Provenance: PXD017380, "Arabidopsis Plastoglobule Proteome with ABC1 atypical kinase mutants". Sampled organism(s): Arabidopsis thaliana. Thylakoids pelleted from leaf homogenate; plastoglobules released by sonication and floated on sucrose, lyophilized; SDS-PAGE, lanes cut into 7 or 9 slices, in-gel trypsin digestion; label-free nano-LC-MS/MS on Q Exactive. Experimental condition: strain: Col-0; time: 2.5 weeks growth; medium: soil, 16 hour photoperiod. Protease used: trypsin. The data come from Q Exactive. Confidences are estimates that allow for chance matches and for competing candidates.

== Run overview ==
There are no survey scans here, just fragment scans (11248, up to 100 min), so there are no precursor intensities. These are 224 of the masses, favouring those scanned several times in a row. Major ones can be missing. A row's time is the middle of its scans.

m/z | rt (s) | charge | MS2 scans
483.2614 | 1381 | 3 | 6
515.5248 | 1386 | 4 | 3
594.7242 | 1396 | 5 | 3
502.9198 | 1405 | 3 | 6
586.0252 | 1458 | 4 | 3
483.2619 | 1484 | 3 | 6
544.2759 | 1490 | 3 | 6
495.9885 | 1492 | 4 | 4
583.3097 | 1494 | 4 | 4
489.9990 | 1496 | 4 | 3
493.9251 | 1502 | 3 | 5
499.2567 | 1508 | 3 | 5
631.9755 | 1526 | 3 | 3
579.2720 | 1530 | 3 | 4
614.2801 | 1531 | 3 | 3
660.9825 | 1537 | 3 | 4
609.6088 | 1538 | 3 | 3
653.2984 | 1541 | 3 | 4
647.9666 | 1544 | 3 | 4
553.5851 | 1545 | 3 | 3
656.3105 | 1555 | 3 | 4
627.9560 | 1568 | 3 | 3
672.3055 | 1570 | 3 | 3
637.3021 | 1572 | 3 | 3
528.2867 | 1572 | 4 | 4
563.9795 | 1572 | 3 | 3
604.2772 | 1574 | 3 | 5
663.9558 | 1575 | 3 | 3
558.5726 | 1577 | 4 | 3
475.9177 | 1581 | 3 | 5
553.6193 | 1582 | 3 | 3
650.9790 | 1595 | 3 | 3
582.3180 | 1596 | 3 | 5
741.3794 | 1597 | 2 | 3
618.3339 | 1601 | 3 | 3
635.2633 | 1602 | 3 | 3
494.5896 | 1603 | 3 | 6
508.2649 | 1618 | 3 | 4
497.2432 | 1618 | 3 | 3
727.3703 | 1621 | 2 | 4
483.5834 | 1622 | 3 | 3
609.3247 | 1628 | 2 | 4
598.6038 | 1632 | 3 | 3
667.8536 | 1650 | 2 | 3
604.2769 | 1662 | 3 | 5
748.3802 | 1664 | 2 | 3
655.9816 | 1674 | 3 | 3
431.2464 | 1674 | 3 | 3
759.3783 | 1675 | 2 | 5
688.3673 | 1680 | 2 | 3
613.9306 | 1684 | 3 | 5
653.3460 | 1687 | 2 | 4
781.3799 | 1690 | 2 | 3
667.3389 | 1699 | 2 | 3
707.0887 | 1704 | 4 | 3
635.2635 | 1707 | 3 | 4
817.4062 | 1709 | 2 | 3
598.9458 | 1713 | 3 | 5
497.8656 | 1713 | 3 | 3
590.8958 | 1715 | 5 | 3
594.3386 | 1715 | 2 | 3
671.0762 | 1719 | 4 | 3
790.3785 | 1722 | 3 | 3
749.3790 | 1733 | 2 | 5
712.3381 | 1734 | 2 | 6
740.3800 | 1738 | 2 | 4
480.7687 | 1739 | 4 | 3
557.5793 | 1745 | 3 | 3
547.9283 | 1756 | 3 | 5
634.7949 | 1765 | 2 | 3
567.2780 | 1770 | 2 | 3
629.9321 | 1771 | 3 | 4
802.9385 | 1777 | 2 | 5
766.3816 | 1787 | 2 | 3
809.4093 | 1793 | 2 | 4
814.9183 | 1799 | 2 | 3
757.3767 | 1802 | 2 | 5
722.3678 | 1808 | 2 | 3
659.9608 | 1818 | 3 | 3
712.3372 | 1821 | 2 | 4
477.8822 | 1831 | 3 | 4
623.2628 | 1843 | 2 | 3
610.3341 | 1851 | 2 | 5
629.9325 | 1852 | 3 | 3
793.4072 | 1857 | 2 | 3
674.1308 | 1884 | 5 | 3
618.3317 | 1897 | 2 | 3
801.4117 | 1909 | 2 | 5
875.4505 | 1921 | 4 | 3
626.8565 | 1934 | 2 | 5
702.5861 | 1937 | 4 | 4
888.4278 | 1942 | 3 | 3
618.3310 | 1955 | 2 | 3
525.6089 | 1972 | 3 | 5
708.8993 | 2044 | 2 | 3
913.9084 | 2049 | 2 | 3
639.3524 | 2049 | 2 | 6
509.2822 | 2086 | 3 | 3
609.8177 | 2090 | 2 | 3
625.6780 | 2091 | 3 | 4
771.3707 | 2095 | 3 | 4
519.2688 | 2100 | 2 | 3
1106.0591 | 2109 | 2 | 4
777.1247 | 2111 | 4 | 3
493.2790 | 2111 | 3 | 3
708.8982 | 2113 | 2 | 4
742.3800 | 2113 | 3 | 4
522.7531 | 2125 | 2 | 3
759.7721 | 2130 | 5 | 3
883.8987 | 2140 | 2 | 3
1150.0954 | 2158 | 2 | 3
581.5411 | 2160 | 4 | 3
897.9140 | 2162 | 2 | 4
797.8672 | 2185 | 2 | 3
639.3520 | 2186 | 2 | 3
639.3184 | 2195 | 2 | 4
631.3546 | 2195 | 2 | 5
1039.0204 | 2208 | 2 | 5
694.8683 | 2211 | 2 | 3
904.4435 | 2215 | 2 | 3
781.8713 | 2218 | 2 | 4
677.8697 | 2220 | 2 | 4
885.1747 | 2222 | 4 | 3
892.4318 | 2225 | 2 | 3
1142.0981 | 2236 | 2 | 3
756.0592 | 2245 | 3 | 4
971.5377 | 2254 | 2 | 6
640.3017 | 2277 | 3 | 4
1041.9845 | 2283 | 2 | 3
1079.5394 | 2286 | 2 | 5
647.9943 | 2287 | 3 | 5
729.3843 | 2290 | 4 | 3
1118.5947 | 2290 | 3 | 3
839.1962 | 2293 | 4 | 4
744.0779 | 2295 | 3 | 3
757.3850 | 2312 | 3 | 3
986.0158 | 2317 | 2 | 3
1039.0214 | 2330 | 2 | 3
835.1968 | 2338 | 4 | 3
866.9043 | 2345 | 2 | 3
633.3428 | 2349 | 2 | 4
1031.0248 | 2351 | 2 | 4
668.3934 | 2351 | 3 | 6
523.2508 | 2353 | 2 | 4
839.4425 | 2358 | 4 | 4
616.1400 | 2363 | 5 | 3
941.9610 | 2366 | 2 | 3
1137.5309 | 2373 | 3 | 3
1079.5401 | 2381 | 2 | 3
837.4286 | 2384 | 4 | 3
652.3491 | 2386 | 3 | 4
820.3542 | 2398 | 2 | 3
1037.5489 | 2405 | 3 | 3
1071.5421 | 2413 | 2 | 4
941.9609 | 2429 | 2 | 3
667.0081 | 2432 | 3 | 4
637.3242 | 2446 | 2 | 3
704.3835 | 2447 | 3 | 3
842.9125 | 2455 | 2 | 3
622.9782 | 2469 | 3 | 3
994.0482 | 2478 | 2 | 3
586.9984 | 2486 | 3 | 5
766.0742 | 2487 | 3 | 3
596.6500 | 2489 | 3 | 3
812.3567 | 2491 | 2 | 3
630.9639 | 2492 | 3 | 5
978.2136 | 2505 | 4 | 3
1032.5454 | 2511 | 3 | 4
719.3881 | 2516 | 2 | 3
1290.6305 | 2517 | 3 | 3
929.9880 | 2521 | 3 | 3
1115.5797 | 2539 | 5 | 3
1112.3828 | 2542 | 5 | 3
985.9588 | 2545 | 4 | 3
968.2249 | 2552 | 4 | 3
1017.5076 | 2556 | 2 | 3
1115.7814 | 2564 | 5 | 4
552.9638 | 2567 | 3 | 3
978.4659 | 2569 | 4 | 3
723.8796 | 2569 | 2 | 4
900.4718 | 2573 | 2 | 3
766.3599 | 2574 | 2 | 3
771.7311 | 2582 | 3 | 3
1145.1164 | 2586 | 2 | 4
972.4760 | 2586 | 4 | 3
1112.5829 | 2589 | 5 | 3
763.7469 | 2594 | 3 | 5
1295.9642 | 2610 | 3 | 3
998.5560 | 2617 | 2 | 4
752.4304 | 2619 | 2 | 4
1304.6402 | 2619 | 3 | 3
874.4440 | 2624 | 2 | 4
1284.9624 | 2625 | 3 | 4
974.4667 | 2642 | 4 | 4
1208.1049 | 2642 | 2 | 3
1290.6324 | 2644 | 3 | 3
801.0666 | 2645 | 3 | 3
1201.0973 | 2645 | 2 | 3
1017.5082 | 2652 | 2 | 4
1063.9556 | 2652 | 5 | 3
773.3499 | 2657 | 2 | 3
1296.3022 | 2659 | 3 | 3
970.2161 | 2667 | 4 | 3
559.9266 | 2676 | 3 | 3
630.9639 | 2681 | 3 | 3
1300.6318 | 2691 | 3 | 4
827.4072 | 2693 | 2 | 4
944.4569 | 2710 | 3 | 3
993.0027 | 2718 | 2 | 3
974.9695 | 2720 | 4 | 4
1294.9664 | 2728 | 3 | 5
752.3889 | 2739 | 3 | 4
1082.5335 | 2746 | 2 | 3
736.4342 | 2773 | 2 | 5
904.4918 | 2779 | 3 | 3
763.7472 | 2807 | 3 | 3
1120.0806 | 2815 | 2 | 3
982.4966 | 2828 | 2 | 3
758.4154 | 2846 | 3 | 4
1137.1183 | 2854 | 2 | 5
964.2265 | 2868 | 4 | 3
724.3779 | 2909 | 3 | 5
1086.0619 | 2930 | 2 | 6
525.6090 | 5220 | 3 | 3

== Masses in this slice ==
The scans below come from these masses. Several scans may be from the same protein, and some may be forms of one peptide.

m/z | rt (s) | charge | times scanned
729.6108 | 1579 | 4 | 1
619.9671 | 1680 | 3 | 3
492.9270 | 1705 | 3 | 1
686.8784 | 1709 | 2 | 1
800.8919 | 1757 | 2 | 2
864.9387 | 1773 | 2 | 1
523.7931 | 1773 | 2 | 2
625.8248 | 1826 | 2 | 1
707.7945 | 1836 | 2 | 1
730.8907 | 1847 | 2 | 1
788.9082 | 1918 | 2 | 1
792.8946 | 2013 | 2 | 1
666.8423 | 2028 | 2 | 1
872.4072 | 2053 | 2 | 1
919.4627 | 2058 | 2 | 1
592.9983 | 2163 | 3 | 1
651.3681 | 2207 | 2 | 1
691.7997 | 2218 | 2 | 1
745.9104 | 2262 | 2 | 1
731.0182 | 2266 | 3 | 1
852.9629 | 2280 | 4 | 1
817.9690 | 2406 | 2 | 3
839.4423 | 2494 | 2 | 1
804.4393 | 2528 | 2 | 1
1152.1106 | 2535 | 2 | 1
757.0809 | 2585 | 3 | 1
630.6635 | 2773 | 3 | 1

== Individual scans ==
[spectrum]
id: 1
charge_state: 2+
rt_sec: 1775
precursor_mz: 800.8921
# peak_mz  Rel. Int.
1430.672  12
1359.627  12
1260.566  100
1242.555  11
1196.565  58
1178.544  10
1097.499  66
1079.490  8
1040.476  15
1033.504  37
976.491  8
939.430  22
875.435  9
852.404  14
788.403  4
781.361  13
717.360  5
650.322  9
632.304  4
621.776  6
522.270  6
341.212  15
Fragment ions:
mz,ion
1260.566,y11+
1097.499,y10+
1196.565,y11-CH4SO+
1033.504,y10-CH4SO+
939.430,y8+
341.212,b4+
1040.476,y9+
852.404,y7+
781.361,y6+
1359.627,y12+
1430.672,y13+
1242.555,y11-H2O+
650.322,y5+
875.435,y8-CH4SO+
1079.490,y10-H2O+
621.776,y11-H2O++
522.270,y4+
717.360,y6-CH4SO+
788.403,y7-CH4SO+
632.304,y5-H2O+
Best match: AVAVYGTSAMQEM[+15.9949]VK 0.95
From: Granule-bound starch synthase 1, chloroplastic/amyloplastic (GBSS1, Q9MAQ0)

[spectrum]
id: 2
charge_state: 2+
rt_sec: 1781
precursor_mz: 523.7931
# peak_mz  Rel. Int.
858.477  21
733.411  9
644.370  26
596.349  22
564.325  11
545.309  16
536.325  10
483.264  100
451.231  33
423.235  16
Fragment ions:
mz,ion
483.264,b4+
451.231,y3+
596.349,b5+
564.325,y4+
Best match: [-17.0265]-QRKSLEFR 0.85
From: hypothetical protein (AT9943_LOCUS19464, A0A7G2F8E6)

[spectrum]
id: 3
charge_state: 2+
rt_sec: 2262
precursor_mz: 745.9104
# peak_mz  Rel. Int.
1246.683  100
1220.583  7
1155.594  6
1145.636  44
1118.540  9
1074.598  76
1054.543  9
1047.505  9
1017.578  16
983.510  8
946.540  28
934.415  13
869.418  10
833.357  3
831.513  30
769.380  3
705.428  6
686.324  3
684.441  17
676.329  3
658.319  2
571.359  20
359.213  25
Fragment ions:
mz,ion
1246.683,y12+
1074.598,y10+
1145.636,y11+
831.513,y7+
946.540,y8+
571.359,y5+
684.441,y6+
1017.578,y9+
Best match: MITAGADFIIVPSR 0.99
From: Granule-bound starch synthase 1, chloroplastic/amyloplastic (GBSS1, Q9MAQ0)

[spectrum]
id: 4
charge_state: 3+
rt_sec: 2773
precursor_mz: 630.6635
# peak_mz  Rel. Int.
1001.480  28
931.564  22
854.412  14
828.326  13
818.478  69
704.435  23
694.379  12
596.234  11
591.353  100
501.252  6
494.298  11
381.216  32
Fragment ions:
mz,ion
591.353,y5+
818.478,y7+
381.216,y3+
704.435,y6+
931.564,y8+
828.326,b7-H2O+
494.298,y4+
596.234,b5+
Best match: FAFDDYSLLNLPISFK 0.90
From: Granule-bound starch synthase 1, chloroplastic/amyloplastic (GBSS1, Q9MAQ0)

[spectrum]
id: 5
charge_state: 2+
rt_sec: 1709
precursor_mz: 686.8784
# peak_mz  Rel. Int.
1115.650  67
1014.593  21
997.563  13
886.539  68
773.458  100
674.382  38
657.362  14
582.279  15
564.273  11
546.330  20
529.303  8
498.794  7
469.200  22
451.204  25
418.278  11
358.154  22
Fragment ions:
mz,ion
773.458,y7+
886.539,y8+
1115.650,y10+
674.382,y6+
469.200,b4-H2O+
1014.593,y9+
546.330,y5+
582.279,b5-H2O+
657.362,y6-NH3+
997.563,y9-NH3+
529.303,y5-NH3+
498.794,y9-H2O++
Best match: EQTQIVQQIASK 0.99
From: D-lactate dehydrogenase [cytochrome], mitochondrial (DLD, Q94AX4)

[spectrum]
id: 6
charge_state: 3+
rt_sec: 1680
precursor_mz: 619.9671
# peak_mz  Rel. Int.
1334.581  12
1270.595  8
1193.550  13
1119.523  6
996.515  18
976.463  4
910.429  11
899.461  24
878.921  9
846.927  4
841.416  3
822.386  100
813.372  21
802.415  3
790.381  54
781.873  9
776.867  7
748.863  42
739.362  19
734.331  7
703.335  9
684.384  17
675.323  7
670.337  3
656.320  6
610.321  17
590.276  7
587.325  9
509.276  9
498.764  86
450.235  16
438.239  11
Fragment ions:
mz,ion
822.386,y15++
790.381,y15-CH4SO++
748.863,y14++
813.372,y15-H2O++
739.362,y7+
610.321,y6+
1193.550,y12+
438.239,y4+
910.429,y9+
509.276,y5+
878.921,y16++
675.323,b12++
1119.523,b10+
846.927,y16-CH4SO++
Best match: TLM[+15.9949]FRPADGNETAGAYK 0.99
From: Transketolase-1, chloroplastic (TKL-1, Q8RWV0)

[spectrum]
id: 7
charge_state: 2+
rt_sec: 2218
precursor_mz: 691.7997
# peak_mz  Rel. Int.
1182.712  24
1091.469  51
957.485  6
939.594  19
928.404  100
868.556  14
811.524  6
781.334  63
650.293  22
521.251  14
Fragment ions:
mz,ion
928.404,y7+
781.334,y6+
1091.469,y8+
650.293,y5+
521.251,y4+
Best match: GSFYFMEMNTR 0.99
From: Biotin carboxylase, chloroplastic (CAC2, O04983)

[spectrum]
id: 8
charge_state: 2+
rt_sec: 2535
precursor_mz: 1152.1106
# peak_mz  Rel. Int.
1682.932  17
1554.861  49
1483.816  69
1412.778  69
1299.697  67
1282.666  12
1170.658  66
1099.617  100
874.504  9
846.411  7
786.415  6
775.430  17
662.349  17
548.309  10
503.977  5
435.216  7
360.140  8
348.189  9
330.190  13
Fragment ions:
mz,ion
1099.617,y10+
1412.778,y13+
1483.816,y14+
1299.697,y12+
1170.658,y11+
1554.861,y15+
1682.932,y16+
775.430,y7+
662.349,y6+
1282.666,y12-NH3+
548.309,y5+
874.504,y8+
348.189,b3+
435.216,y4+
Best match: FSLLC[+57.0215]QAALEAPQVLNLNSSK 0.99
From: Granule-bound starch synthase 1, chloroplastic/amyloplastic (GBSS1, Q9MAQ0)

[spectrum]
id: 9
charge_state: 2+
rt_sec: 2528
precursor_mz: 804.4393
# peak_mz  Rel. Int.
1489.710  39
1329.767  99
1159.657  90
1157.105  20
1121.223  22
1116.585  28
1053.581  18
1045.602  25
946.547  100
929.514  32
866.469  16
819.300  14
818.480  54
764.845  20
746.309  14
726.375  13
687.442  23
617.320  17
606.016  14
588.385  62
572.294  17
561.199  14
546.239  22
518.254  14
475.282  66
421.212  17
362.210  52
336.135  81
Fragment ions:
mz,ion
946.547,y9+
1329.767,y13+
1159.657,y11+
336.135,b3+
475.282,y5+
818.480,y8+
362.210,y4+
929.514,y9-NH3+
1045.602,y10+
687.442,y7+
546.239,b5-NH3+
Best match: FMGLNVQMVILGTGK 0.99
From: Granule-bound starch synthase 1, chloroplastic/amyloplastic (GBSS1, Q9MAQ0)

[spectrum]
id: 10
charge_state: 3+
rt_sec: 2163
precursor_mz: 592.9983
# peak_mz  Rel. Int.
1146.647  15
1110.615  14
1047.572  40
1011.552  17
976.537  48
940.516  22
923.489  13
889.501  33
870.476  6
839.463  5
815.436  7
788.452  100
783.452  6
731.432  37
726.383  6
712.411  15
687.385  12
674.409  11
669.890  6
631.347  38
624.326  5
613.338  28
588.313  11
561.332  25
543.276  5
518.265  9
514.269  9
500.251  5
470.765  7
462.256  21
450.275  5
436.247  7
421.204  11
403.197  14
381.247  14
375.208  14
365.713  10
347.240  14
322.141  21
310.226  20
Fragment ions:
mz,ion
788.452,y8+
976.537,y10+
1047.572,y11+
631.347,b6+
731.432,y7+
889.501,y9+
613.338,b6-H2O+
561.332,y5+
322.141,b3+
462.256,y4+
1146.647,y12+
712.411,b7-H2O+
403.197,b4-H2O+
421.204,b4+
674.409,y6+
518.265,b5+
436.247,y9-H2O++
870.476,b9-H2O+
783.452,b8-H2O+
669.890,y14-H2O++
500.251,b5-H2O+
Best match: YGTVPIVASTGGLVDTVK 0.99
From: Granule-bound starch synthase 1, chloroplastic/amyloplastic (GBSS1, Q9MAQ0)

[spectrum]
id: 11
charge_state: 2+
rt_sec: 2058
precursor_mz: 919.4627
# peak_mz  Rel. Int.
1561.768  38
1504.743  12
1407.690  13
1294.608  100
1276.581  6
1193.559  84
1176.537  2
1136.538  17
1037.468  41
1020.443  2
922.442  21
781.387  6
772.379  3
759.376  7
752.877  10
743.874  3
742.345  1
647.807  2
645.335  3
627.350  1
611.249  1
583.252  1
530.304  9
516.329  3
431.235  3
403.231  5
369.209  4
Fragment ions:
mz,ion
1294.608,y11+
1193.559,y10+
1037.468,y8+
1561.768,y14+
922.442,y7+
1136.538,y9+
1407.690,y12+
1504.743,y13+
752.877,y13++
530.304,y4+
759.376,y6+
781.387,y14++
645.335,y5+
431.235,b4+
743.874,y13-H2O++
772.379,y14-H2O++
1020.443,y8-NH3+
647.807,y11++
742.345,y6-NH3+
627.350,b6-H2O+
Best match: IYGPITGVDYNDNQLR 0.99
From: Granule-bound starch synthase 1, chloroplastic/amyloplastic (GBSS1, Q9MAQ0)

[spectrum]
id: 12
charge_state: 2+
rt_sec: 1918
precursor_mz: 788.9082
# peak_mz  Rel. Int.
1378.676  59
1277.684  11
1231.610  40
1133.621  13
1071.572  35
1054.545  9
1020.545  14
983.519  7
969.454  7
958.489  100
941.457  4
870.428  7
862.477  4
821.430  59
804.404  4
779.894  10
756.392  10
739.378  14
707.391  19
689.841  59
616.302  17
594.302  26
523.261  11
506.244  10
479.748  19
Fragment ions:
mz,ion
958.489,y8+
689.841,y11++
1378.676,y11+
821.430,y7+
1231.610,y10+
1071.572,y9+
594.302,y5+
707.391,y6+
479.748,y8++
616.302,y10++
739.378,y12++
523.261,y4+
756.392,b6+
506.244,b4+
779.894,prec-H2O++
1054.545,b9+
870.428,b7+
983.519,b8+
804.404,y7-NH3+
941.457,y8-NH3+
Best match: VVFC[+57.0215]IHNIAYQGR 0.99
From: Granule-bound starch synthase 1, chloroplastic/amyloplastic (GBSS1, Q9MAQ0)

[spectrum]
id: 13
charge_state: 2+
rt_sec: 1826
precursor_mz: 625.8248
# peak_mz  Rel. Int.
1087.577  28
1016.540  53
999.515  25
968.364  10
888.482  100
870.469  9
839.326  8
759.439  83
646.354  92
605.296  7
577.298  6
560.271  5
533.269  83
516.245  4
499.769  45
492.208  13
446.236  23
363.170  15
Fragment ions:
mz,ion
888.482,y8+
646.354,y6+
533.269,y5+
759.439,y7+
1016.540,y9+
499.769,y9-H2O++
1087.577,y10+
999.515,y9-NH3+
446.236,y4+
363.170,b3+
492.208,b4+
870.469,y8-H2O+
605.296,b5+
577.298,a5+
516.245,y5-NH3+
Best match: YAQELISGVDR 0.99
From: Granule-bound starch synthase 1, chloroplastic/amyloplastic (GBSS1, Q9MAQ0)

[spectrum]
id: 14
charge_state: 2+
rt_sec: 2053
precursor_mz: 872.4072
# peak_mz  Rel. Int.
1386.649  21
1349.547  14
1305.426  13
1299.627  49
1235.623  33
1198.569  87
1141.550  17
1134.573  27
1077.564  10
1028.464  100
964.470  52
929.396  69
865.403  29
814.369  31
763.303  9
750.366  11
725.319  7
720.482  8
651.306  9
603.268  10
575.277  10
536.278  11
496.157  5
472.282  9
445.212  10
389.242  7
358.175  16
Fragment ions:
mz,ion
1028.464,y8+
1198.569,y10+
929.396,y7+
964.470,y8-CH4SO+
1299.627,y11+
1235.623,y11-CH4SO+
814.369,y6+
865.403,y7-CH4SO+
1134.573,y10-CH4SO+
1386.649,y12+
1141.550,y9+
536.278,y4+
750.366,y6-CH4SO+
603.268,b6+
651.306,y5+
472.282,y4-CH4SO+
389.242,y3+
Best match: LDESTGIVDYDM[+15.9949]LEK 0.99
From: Serine hydroxymethyltransferase 3, chloroplastic (SHM3, Q94JQ3)

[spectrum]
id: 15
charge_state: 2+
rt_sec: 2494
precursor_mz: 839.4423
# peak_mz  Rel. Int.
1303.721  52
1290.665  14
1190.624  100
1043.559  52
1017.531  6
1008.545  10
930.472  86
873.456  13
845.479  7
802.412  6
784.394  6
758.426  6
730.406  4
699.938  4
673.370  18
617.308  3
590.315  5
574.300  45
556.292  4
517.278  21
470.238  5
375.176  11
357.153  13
Fragment ions:
mz,ion
1190.624,y11+
930.472,y9+
1303.721,y12+
1043.559,y10+
574.300,y5+
517.278,y4+
673.370,y6+
873.456,y8+
375.176,b4+
802.412,y7+
784.394,y7-H2O+
470.238,b5-H2O+
556.292,y5-H2O+
730.406,b7-H2O+
617.308,b6-H2O+
Best match: GMSVIFIGAEVGPWSK 0.99
From: Granule-bound starch synthase 1, chloroplastic/amyloplastic (GBSS1, Q9MAQ0)

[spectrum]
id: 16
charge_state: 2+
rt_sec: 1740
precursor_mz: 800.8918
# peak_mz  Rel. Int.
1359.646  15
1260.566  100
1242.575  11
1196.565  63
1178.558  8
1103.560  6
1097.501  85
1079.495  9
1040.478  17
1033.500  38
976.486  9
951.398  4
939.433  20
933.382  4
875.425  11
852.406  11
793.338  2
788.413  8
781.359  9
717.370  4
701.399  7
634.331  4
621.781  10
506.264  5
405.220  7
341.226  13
Same precursor as scan 1. A modification may sit on another residue here, which would move the fragments between the two sites. Recurring here: scan 1's y6+, y7+, y8+, y9+, y10+, y11+ and y12+.
Fragment ions:
mz,ion
1260.566,y11+
1097.501,y10+
1196.565,y11-CH4SO+
1033.500,y10-CH4SO+
939.433,y8+
1040.478,y9+
1359.646,y12+
852.406,y7+
621.781,y11-H2O++
976.486,y9-CH4SO+
781.359,y6+
1079.495,y10-H2O+
506.264,y4+
634.331,y5+
Best match: AVAVYGTSAM[+15.9949]QEMVK 0.90 or AVAVYGTSAMQEM[+15.9949]VK 0.10
Same sequence; the site is what is uncertain.
From: Granule-bound starch synthase 1, chloroplastic/amyloplastic (GBSS1, Q9MAQ0)

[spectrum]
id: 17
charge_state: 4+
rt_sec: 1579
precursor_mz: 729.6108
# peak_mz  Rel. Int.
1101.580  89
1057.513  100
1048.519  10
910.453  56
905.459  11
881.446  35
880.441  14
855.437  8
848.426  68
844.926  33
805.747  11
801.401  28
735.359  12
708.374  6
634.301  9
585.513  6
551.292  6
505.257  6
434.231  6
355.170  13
Fragment ions:
mz,ion
1057.513,y22++
1101.580,y11+
848.426,y26+++
910.453,y28+++
881.446,y27+++
844.926,y17++
801.401,y16++
880.441,y18++
735.359,y7+
905.459,y9+
1048.519,y22-H2O++
634.301,y6+
708.374,y14++
434.231,y4+
505.257,y5+
551.292,y11++
Best match: DASVETAKPDAAASGEGEKPVAVTEAEGTK 0.90
From: Clathrin light chain 1 (At2g20760, Q9SKU1)

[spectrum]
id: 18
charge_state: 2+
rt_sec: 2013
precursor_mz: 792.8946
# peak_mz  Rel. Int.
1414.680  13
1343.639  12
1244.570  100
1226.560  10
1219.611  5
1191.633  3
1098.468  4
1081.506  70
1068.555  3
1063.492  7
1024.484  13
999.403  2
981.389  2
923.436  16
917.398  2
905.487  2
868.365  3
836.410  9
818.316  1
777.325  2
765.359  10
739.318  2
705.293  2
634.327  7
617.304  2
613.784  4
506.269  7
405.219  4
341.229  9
Relative to scan 16, the neutral mass is about 15.99 Da lighter. The peaks in common include that scan's y4+ and y5+. Moved by the same mass: scan 16's y6+ to 765.359, y7+ to 836.410, y8+ to 923.436, y9+ to 1024.484, y10+ to 1081.506.
Fragment ions:
mz,ion
1244.570,y11+
1081.506,y10+
923.436,y8+
1024.484,y9+
1414.680,y13+
1343.639,y12+
765.359,y6+
1226.560,y11-H2O+
836.410,y7+
1063.492,y10-H2O+
506.269,y4+
634.327,y5+
613.784,y11-H2O++
617.304,y5-NH3+
Best match: AVAVYGTSAMQEMVK 0.99
From: Granule-bound starch synthase 1, chloroplastic/amyloplastic (GBSS1, Q9MAQ0)

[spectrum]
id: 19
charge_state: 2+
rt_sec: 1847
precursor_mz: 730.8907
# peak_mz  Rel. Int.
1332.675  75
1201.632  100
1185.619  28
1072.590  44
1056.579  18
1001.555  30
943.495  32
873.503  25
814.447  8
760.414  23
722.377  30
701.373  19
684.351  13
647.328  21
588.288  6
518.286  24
Fragment ions:
mz,ion
1201.632,y10+
1332.675,y11+
1072.590,y9+
943.495,b8+
722.377,prec-NH3++
1001.555,y8+
1185.619,b10+
873.503,y7+
518.286,y4+
760.414,y6+
647.328,y5+
701.373,b6+
1056.579,b9+
684.351,b6-NH3+
814.447,b7+
588.288,b5+
Best match: KMEAQILELEEK 0.99
From: Granule-bound starch synthase 1, chloroplastic/amyloplastic (GBSS1, Q9MAQ0)

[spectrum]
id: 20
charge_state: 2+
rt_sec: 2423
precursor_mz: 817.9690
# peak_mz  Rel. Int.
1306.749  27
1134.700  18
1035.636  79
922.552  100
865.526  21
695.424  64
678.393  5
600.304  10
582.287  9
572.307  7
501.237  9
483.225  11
Fragment ions:
mz,ion
922.552,y10+
1035.636,y11+
695.424,y7+
1306.749,y14+
865.526,y9+
1134.700,y12+
483.225,b6-H2O+
600.304,b7+
501.237,b6+
582.287,b7-H2O+
572.307,a7+
678.393,y7-NH3+
Best match: TGGLGDVLGGLPPALAAR 0.90
From: Granule-bound starch synthase 1, chloroplastic/amyloplastic (GBSS1, Q9MAQ0)

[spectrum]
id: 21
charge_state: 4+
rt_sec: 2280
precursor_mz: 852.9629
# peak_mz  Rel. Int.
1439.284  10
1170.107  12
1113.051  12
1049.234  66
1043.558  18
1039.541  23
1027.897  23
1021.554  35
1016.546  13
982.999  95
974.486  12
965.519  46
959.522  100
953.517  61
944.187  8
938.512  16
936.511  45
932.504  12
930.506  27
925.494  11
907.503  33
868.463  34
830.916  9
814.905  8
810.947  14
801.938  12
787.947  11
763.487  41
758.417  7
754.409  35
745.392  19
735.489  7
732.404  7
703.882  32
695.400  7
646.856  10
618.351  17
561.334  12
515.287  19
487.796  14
Fragment ions: no ion series assigned
Best match: no confident match

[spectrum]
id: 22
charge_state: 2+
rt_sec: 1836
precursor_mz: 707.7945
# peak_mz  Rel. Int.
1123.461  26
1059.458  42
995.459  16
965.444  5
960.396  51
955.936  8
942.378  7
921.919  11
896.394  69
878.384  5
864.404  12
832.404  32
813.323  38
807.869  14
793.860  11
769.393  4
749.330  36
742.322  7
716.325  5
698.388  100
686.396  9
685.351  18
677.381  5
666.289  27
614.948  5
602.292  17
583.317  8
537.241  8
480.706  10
Against scan 7, the neutral mass is about 31.99 Da heavier. Moved by the same mass: scan 7's y6+ to 813.323, y7+ to 960.396, y8+ to 1123.461.
Fragment ions:
mz,ion
896.394,y7-CH4SO+
960.396,y7+
1059.458,y8-CH4SO+
813.323,y6+
749.330,y6-CH4SO+
666.289,y5+
1123.461,y8+
602.292,y5-CH4SO+
480.706,y7++
537.241,y4+
942.378,y7-H2O+
Best match: GSFYFM[+15.9949]EM[+15.9949]NTR 0.99
From: Biotin carboxylase, chloroplastic (CAC2, O04983)

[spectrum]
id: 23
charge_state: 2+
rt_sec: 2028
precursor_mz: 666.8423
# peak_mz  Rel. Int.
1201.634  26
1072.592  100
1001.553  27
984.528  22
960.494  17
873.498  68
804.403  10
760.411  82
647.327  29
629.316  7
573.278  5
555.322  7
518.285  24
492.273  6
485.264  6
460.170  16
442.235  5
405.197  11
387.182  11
Against scan 19, this peptide measures about 128.10 Da lighter. The peaks in common include scan 19's y4+, y5+, y6+, y7+, y8+, y9+ and y10+. Shifted by that mass: that scan's b6+ to 573.278 (b5+ here).
Fragment ions:
mz,ion
1072.592,y9+
760.411,y6+
873.498,y7+
647.327,y5+
1001.553,y8+
1201.634,y10+
518.285,y4+
984.528,y8-NH3+
405.197,y3+
629.316,y5-H2O+
492.273,y8-H2O++
485.264,internal-LELE
573.278,b5+
Best match: MEAQILELEEK 0.99
From: Granule-bound starch synthase 1, chloroplastic/amyloplastic (GBSS1, Q9MAQ0)

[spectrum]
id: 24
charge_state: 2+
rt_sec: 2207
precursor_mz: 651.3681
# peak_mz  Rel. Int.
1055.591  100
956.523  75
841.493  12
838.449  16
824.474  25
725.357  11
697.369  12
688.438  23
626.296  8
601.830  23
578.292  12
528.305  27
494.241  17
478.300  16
Fragment ions:
mz,ion
1055.591,y9+
956.523,y8+
528.305,y9++
824.474,y7-NH3+
688.438,y6+
601.830,y10++
478.300,y4+
841.493,y7+
Best match: VFVDH[+15.9949]PIFLAK 0.75
From: Granule-bound starch synthase 1, chloroplastic/amyloplastic (GBSS1, Q9MAQ0), if the peptide is right

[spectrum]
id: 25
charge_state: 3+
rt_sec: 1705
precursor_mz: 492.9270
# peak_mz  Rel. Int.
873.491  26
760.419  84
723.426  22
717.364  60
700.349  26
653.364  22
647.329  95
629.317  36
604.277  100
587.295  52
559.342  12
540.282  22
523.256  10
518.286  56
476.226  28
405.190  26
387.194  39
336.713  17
Compared with scan 19, the neutral mass is about 15.99 Da heavier. Shared peaks include scan 19's y4+, y5+, y6+ and y7+. Moved by the same mass: that scan's b5+ to 604.277, b6+ to 717.364.
Fragment ions:
mz,ion
604.277,b5+
647.329,y5+
760.419,y6+
717.364,b6+
518.286,y4+
387.194,y3-H2O+
629.317,y5-H2O+
476.226,b4+
873.491,y7+
405.190,y3+
700.349,b6-NH3+
653.364,b6-CH4SO+
540.282,b5-CH4SO+
Best match: KM[+15.9949]EAQILELEEK 0.99
From: Granule-bound starch synthase 1, chloroplastic/amyloplastic (GBSS1, Q9MAQ0)

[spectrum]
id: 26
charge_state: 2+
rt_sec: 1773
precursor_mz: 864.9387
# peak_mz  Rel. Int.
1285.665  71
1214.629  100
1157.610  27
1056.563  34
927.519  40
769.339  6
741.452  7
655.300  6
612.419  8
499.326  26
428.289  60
Fragment ions:
mz,ion
1214.629,y12+
1285.665,y13+
428.289,y4+
927.519,y9+
1056.563,y10+
1157.610,y11+
499.326,y5+
741.452,y7+
Best match: VAGSEAGTEGEEIAPLAK 0.99
From: Granule-bound starch synthase 1, chloroplastic/amyloplastic (GBSS1, Q9MAQ0)

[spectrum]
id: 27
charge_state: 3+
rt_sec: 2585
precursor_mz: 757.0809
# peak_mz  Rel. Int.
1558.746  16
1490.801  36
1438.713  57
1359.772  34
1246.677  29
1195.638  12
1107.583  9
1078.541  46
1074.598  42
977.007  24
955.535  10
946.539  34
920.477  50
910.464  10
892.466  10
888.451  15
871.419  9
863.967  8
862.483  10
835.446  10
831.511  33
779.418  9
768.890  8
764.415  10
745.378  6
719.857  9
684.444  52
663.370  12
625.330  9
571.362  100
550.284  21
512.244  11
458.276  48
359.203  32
Against scan 3, this peptide measures about 778.41 Da heavier. Shared peaks include scan 3's y5+, y6+, y7+, y8+, y10+ and y12+.
Fragment ions:
mz,ion
571.362,y5+
1438.713,b14+
684.444,y6+
458.276,y4+
1074.598,y10+
1490.801,y14+
946.539,y8+
1359.772,y13+
831.511,y7+
359.203,y3+
1246.677,y12+
550.284,internal-PLAHM
1195.638,b11+
663.370,internal-PLAHMI
892.466,b8-H2O+
910.464,b8+
1107.583,b10-NH3+
779.418,b7+
719.857,b14++
625.330,b6-NH3+
Best match: FNVPLAHMITAGADFIIVPSR 0.99
From: Granule-bound starch synthase 1, chloroplastic/amyloplastic (GBSS1, Q9MAQ0)

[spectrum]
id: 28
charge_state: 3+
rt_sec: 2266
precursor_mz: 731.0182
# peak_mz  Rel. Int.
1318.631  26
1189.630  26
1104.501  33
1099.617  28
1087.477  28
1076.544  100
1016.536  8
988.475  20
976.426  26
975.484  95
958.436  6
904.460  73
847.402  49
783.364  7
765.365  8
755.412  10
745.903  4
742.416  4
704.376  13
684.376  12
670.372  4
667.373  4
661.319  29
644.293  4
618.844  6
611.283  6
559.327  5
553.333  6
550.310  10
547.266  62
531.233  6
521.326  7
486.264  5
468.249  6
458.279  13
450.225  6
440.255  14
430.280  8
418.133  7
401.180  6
Fragment ions:
mz,ion
547.266,y5+
847.402,y7+
1104.501,y9+
661.319,y6+
1087.477,y9-NH3+
976.426,y8+
988.475,b10+
440.255,b5-H2O+
958.436,y8-H2O+
450.225,y4+
553.333,b6-H2O+
742.416,b8+
667.373,b7-H2O+
644.293,y6-NH3+
Best match: TVSGIINGMDVQEWNPSTDK 0.90
From: Granule-bound starch synthase 1, chloroplastic/amyloplastic (GBSS1, Q9MAQ0)

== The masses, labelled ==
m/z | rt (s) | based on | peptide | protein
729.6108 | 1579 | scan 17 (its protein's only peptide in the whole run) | DASVETAKPDAAASGEGEKPVAVTEAEGTK | At2g20760 (rests on one peptide)
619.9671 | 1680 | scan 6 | TLM[+15.9949]FRPADGNETAGAYK | TKL-1
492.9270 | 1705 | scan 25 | KM[+15.9949]EAQILELEEK | GBSS1
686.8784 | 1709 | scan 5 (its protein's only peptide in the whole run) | EQTQIVQQIASK | DLD (rests on one peptide)
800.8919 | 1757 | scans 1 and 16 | AVAVYGTSAMQEM[+15.9949]VK | GBSS1
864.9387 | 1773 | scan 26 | VAGSEAGTEGEEIAPLAK | GBSS1
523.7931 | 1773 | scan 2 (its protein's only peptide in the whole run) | [-17.0265]-QRKSLEFR | hypothetical protein (A0A7G2F8E6) (rests on one peptide)
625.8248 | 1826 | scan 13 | YAQELISGVDR | GBSS1
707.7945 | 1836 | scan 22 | GSFYFM[+15.9949]EM[+15.9949]NTR | CAC2
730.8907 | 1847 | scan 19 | KMEAQILELEEK | GBSS1
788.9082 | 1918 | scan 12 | VVFC[+57.0215]IHNIAYQGR | GBSS1
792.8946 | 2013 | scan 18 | AVAVYGTSAMQEMVK | GBSS1
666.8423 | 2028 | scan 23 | MEAQILELEEK | GBSS1
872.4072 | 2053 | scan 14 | LDESTGIVDYDM[+15.9949]LEK | SHM3
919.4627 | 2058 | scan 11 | IYGPITGVDYNDNQLR | GBSS1
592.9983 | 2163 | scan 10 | YGTVPIVASTGGLVDTVK | GBSS1
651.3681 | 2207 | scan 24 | VFVDH[+15.9949]PIFLAK (uncertain) | GBSS1, if the peptide is right
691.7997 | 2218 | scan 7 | GSFYFMEMNTR | CAC2
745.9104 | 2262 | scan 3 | MITAGADFIIVPSR | GBSS1
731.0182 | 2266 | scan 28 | TVSGIINGMDVQEWNPSTDK | GBSS1
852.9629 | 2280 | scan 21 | unknown | -
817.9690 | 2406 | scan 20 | TGGLGDVLGGLPPALAAR | GBSS1
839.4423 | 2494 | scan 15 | GMSVIFIGAEVGPWSK | GBSS1
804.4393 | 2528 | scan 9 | FMGLNVQMVILGTGK | GBSS1
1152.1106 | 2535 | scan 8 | FSLLC[+57.0215]QAALEAPQVLNLNSSK | GBSS1
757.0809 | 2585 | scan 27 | FNVPLAHMITAGADFIIVPSR | GBSS1
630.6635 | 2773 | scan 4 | FAFDDYSLLNLPISFK | GBSS1

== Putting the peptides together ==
- Scans 1, 3, 4, 8, 9, 10, 11, 12, 13, 15, 16, 18, 19, 20, 23, 25, 26, 27 and 28: 16 peptides of Granule-bound starch synthase 1, chloroplastic/amyloplastic (GBSS1, Q9MAQ0). These scans cover residues 83-116, 183-219, 260-288, 326-336, 348-367, 426-440, 442-453, 464-484, 498-515, 548-562 and 587-604 of its 610 residues. Scan 24 may belong here too.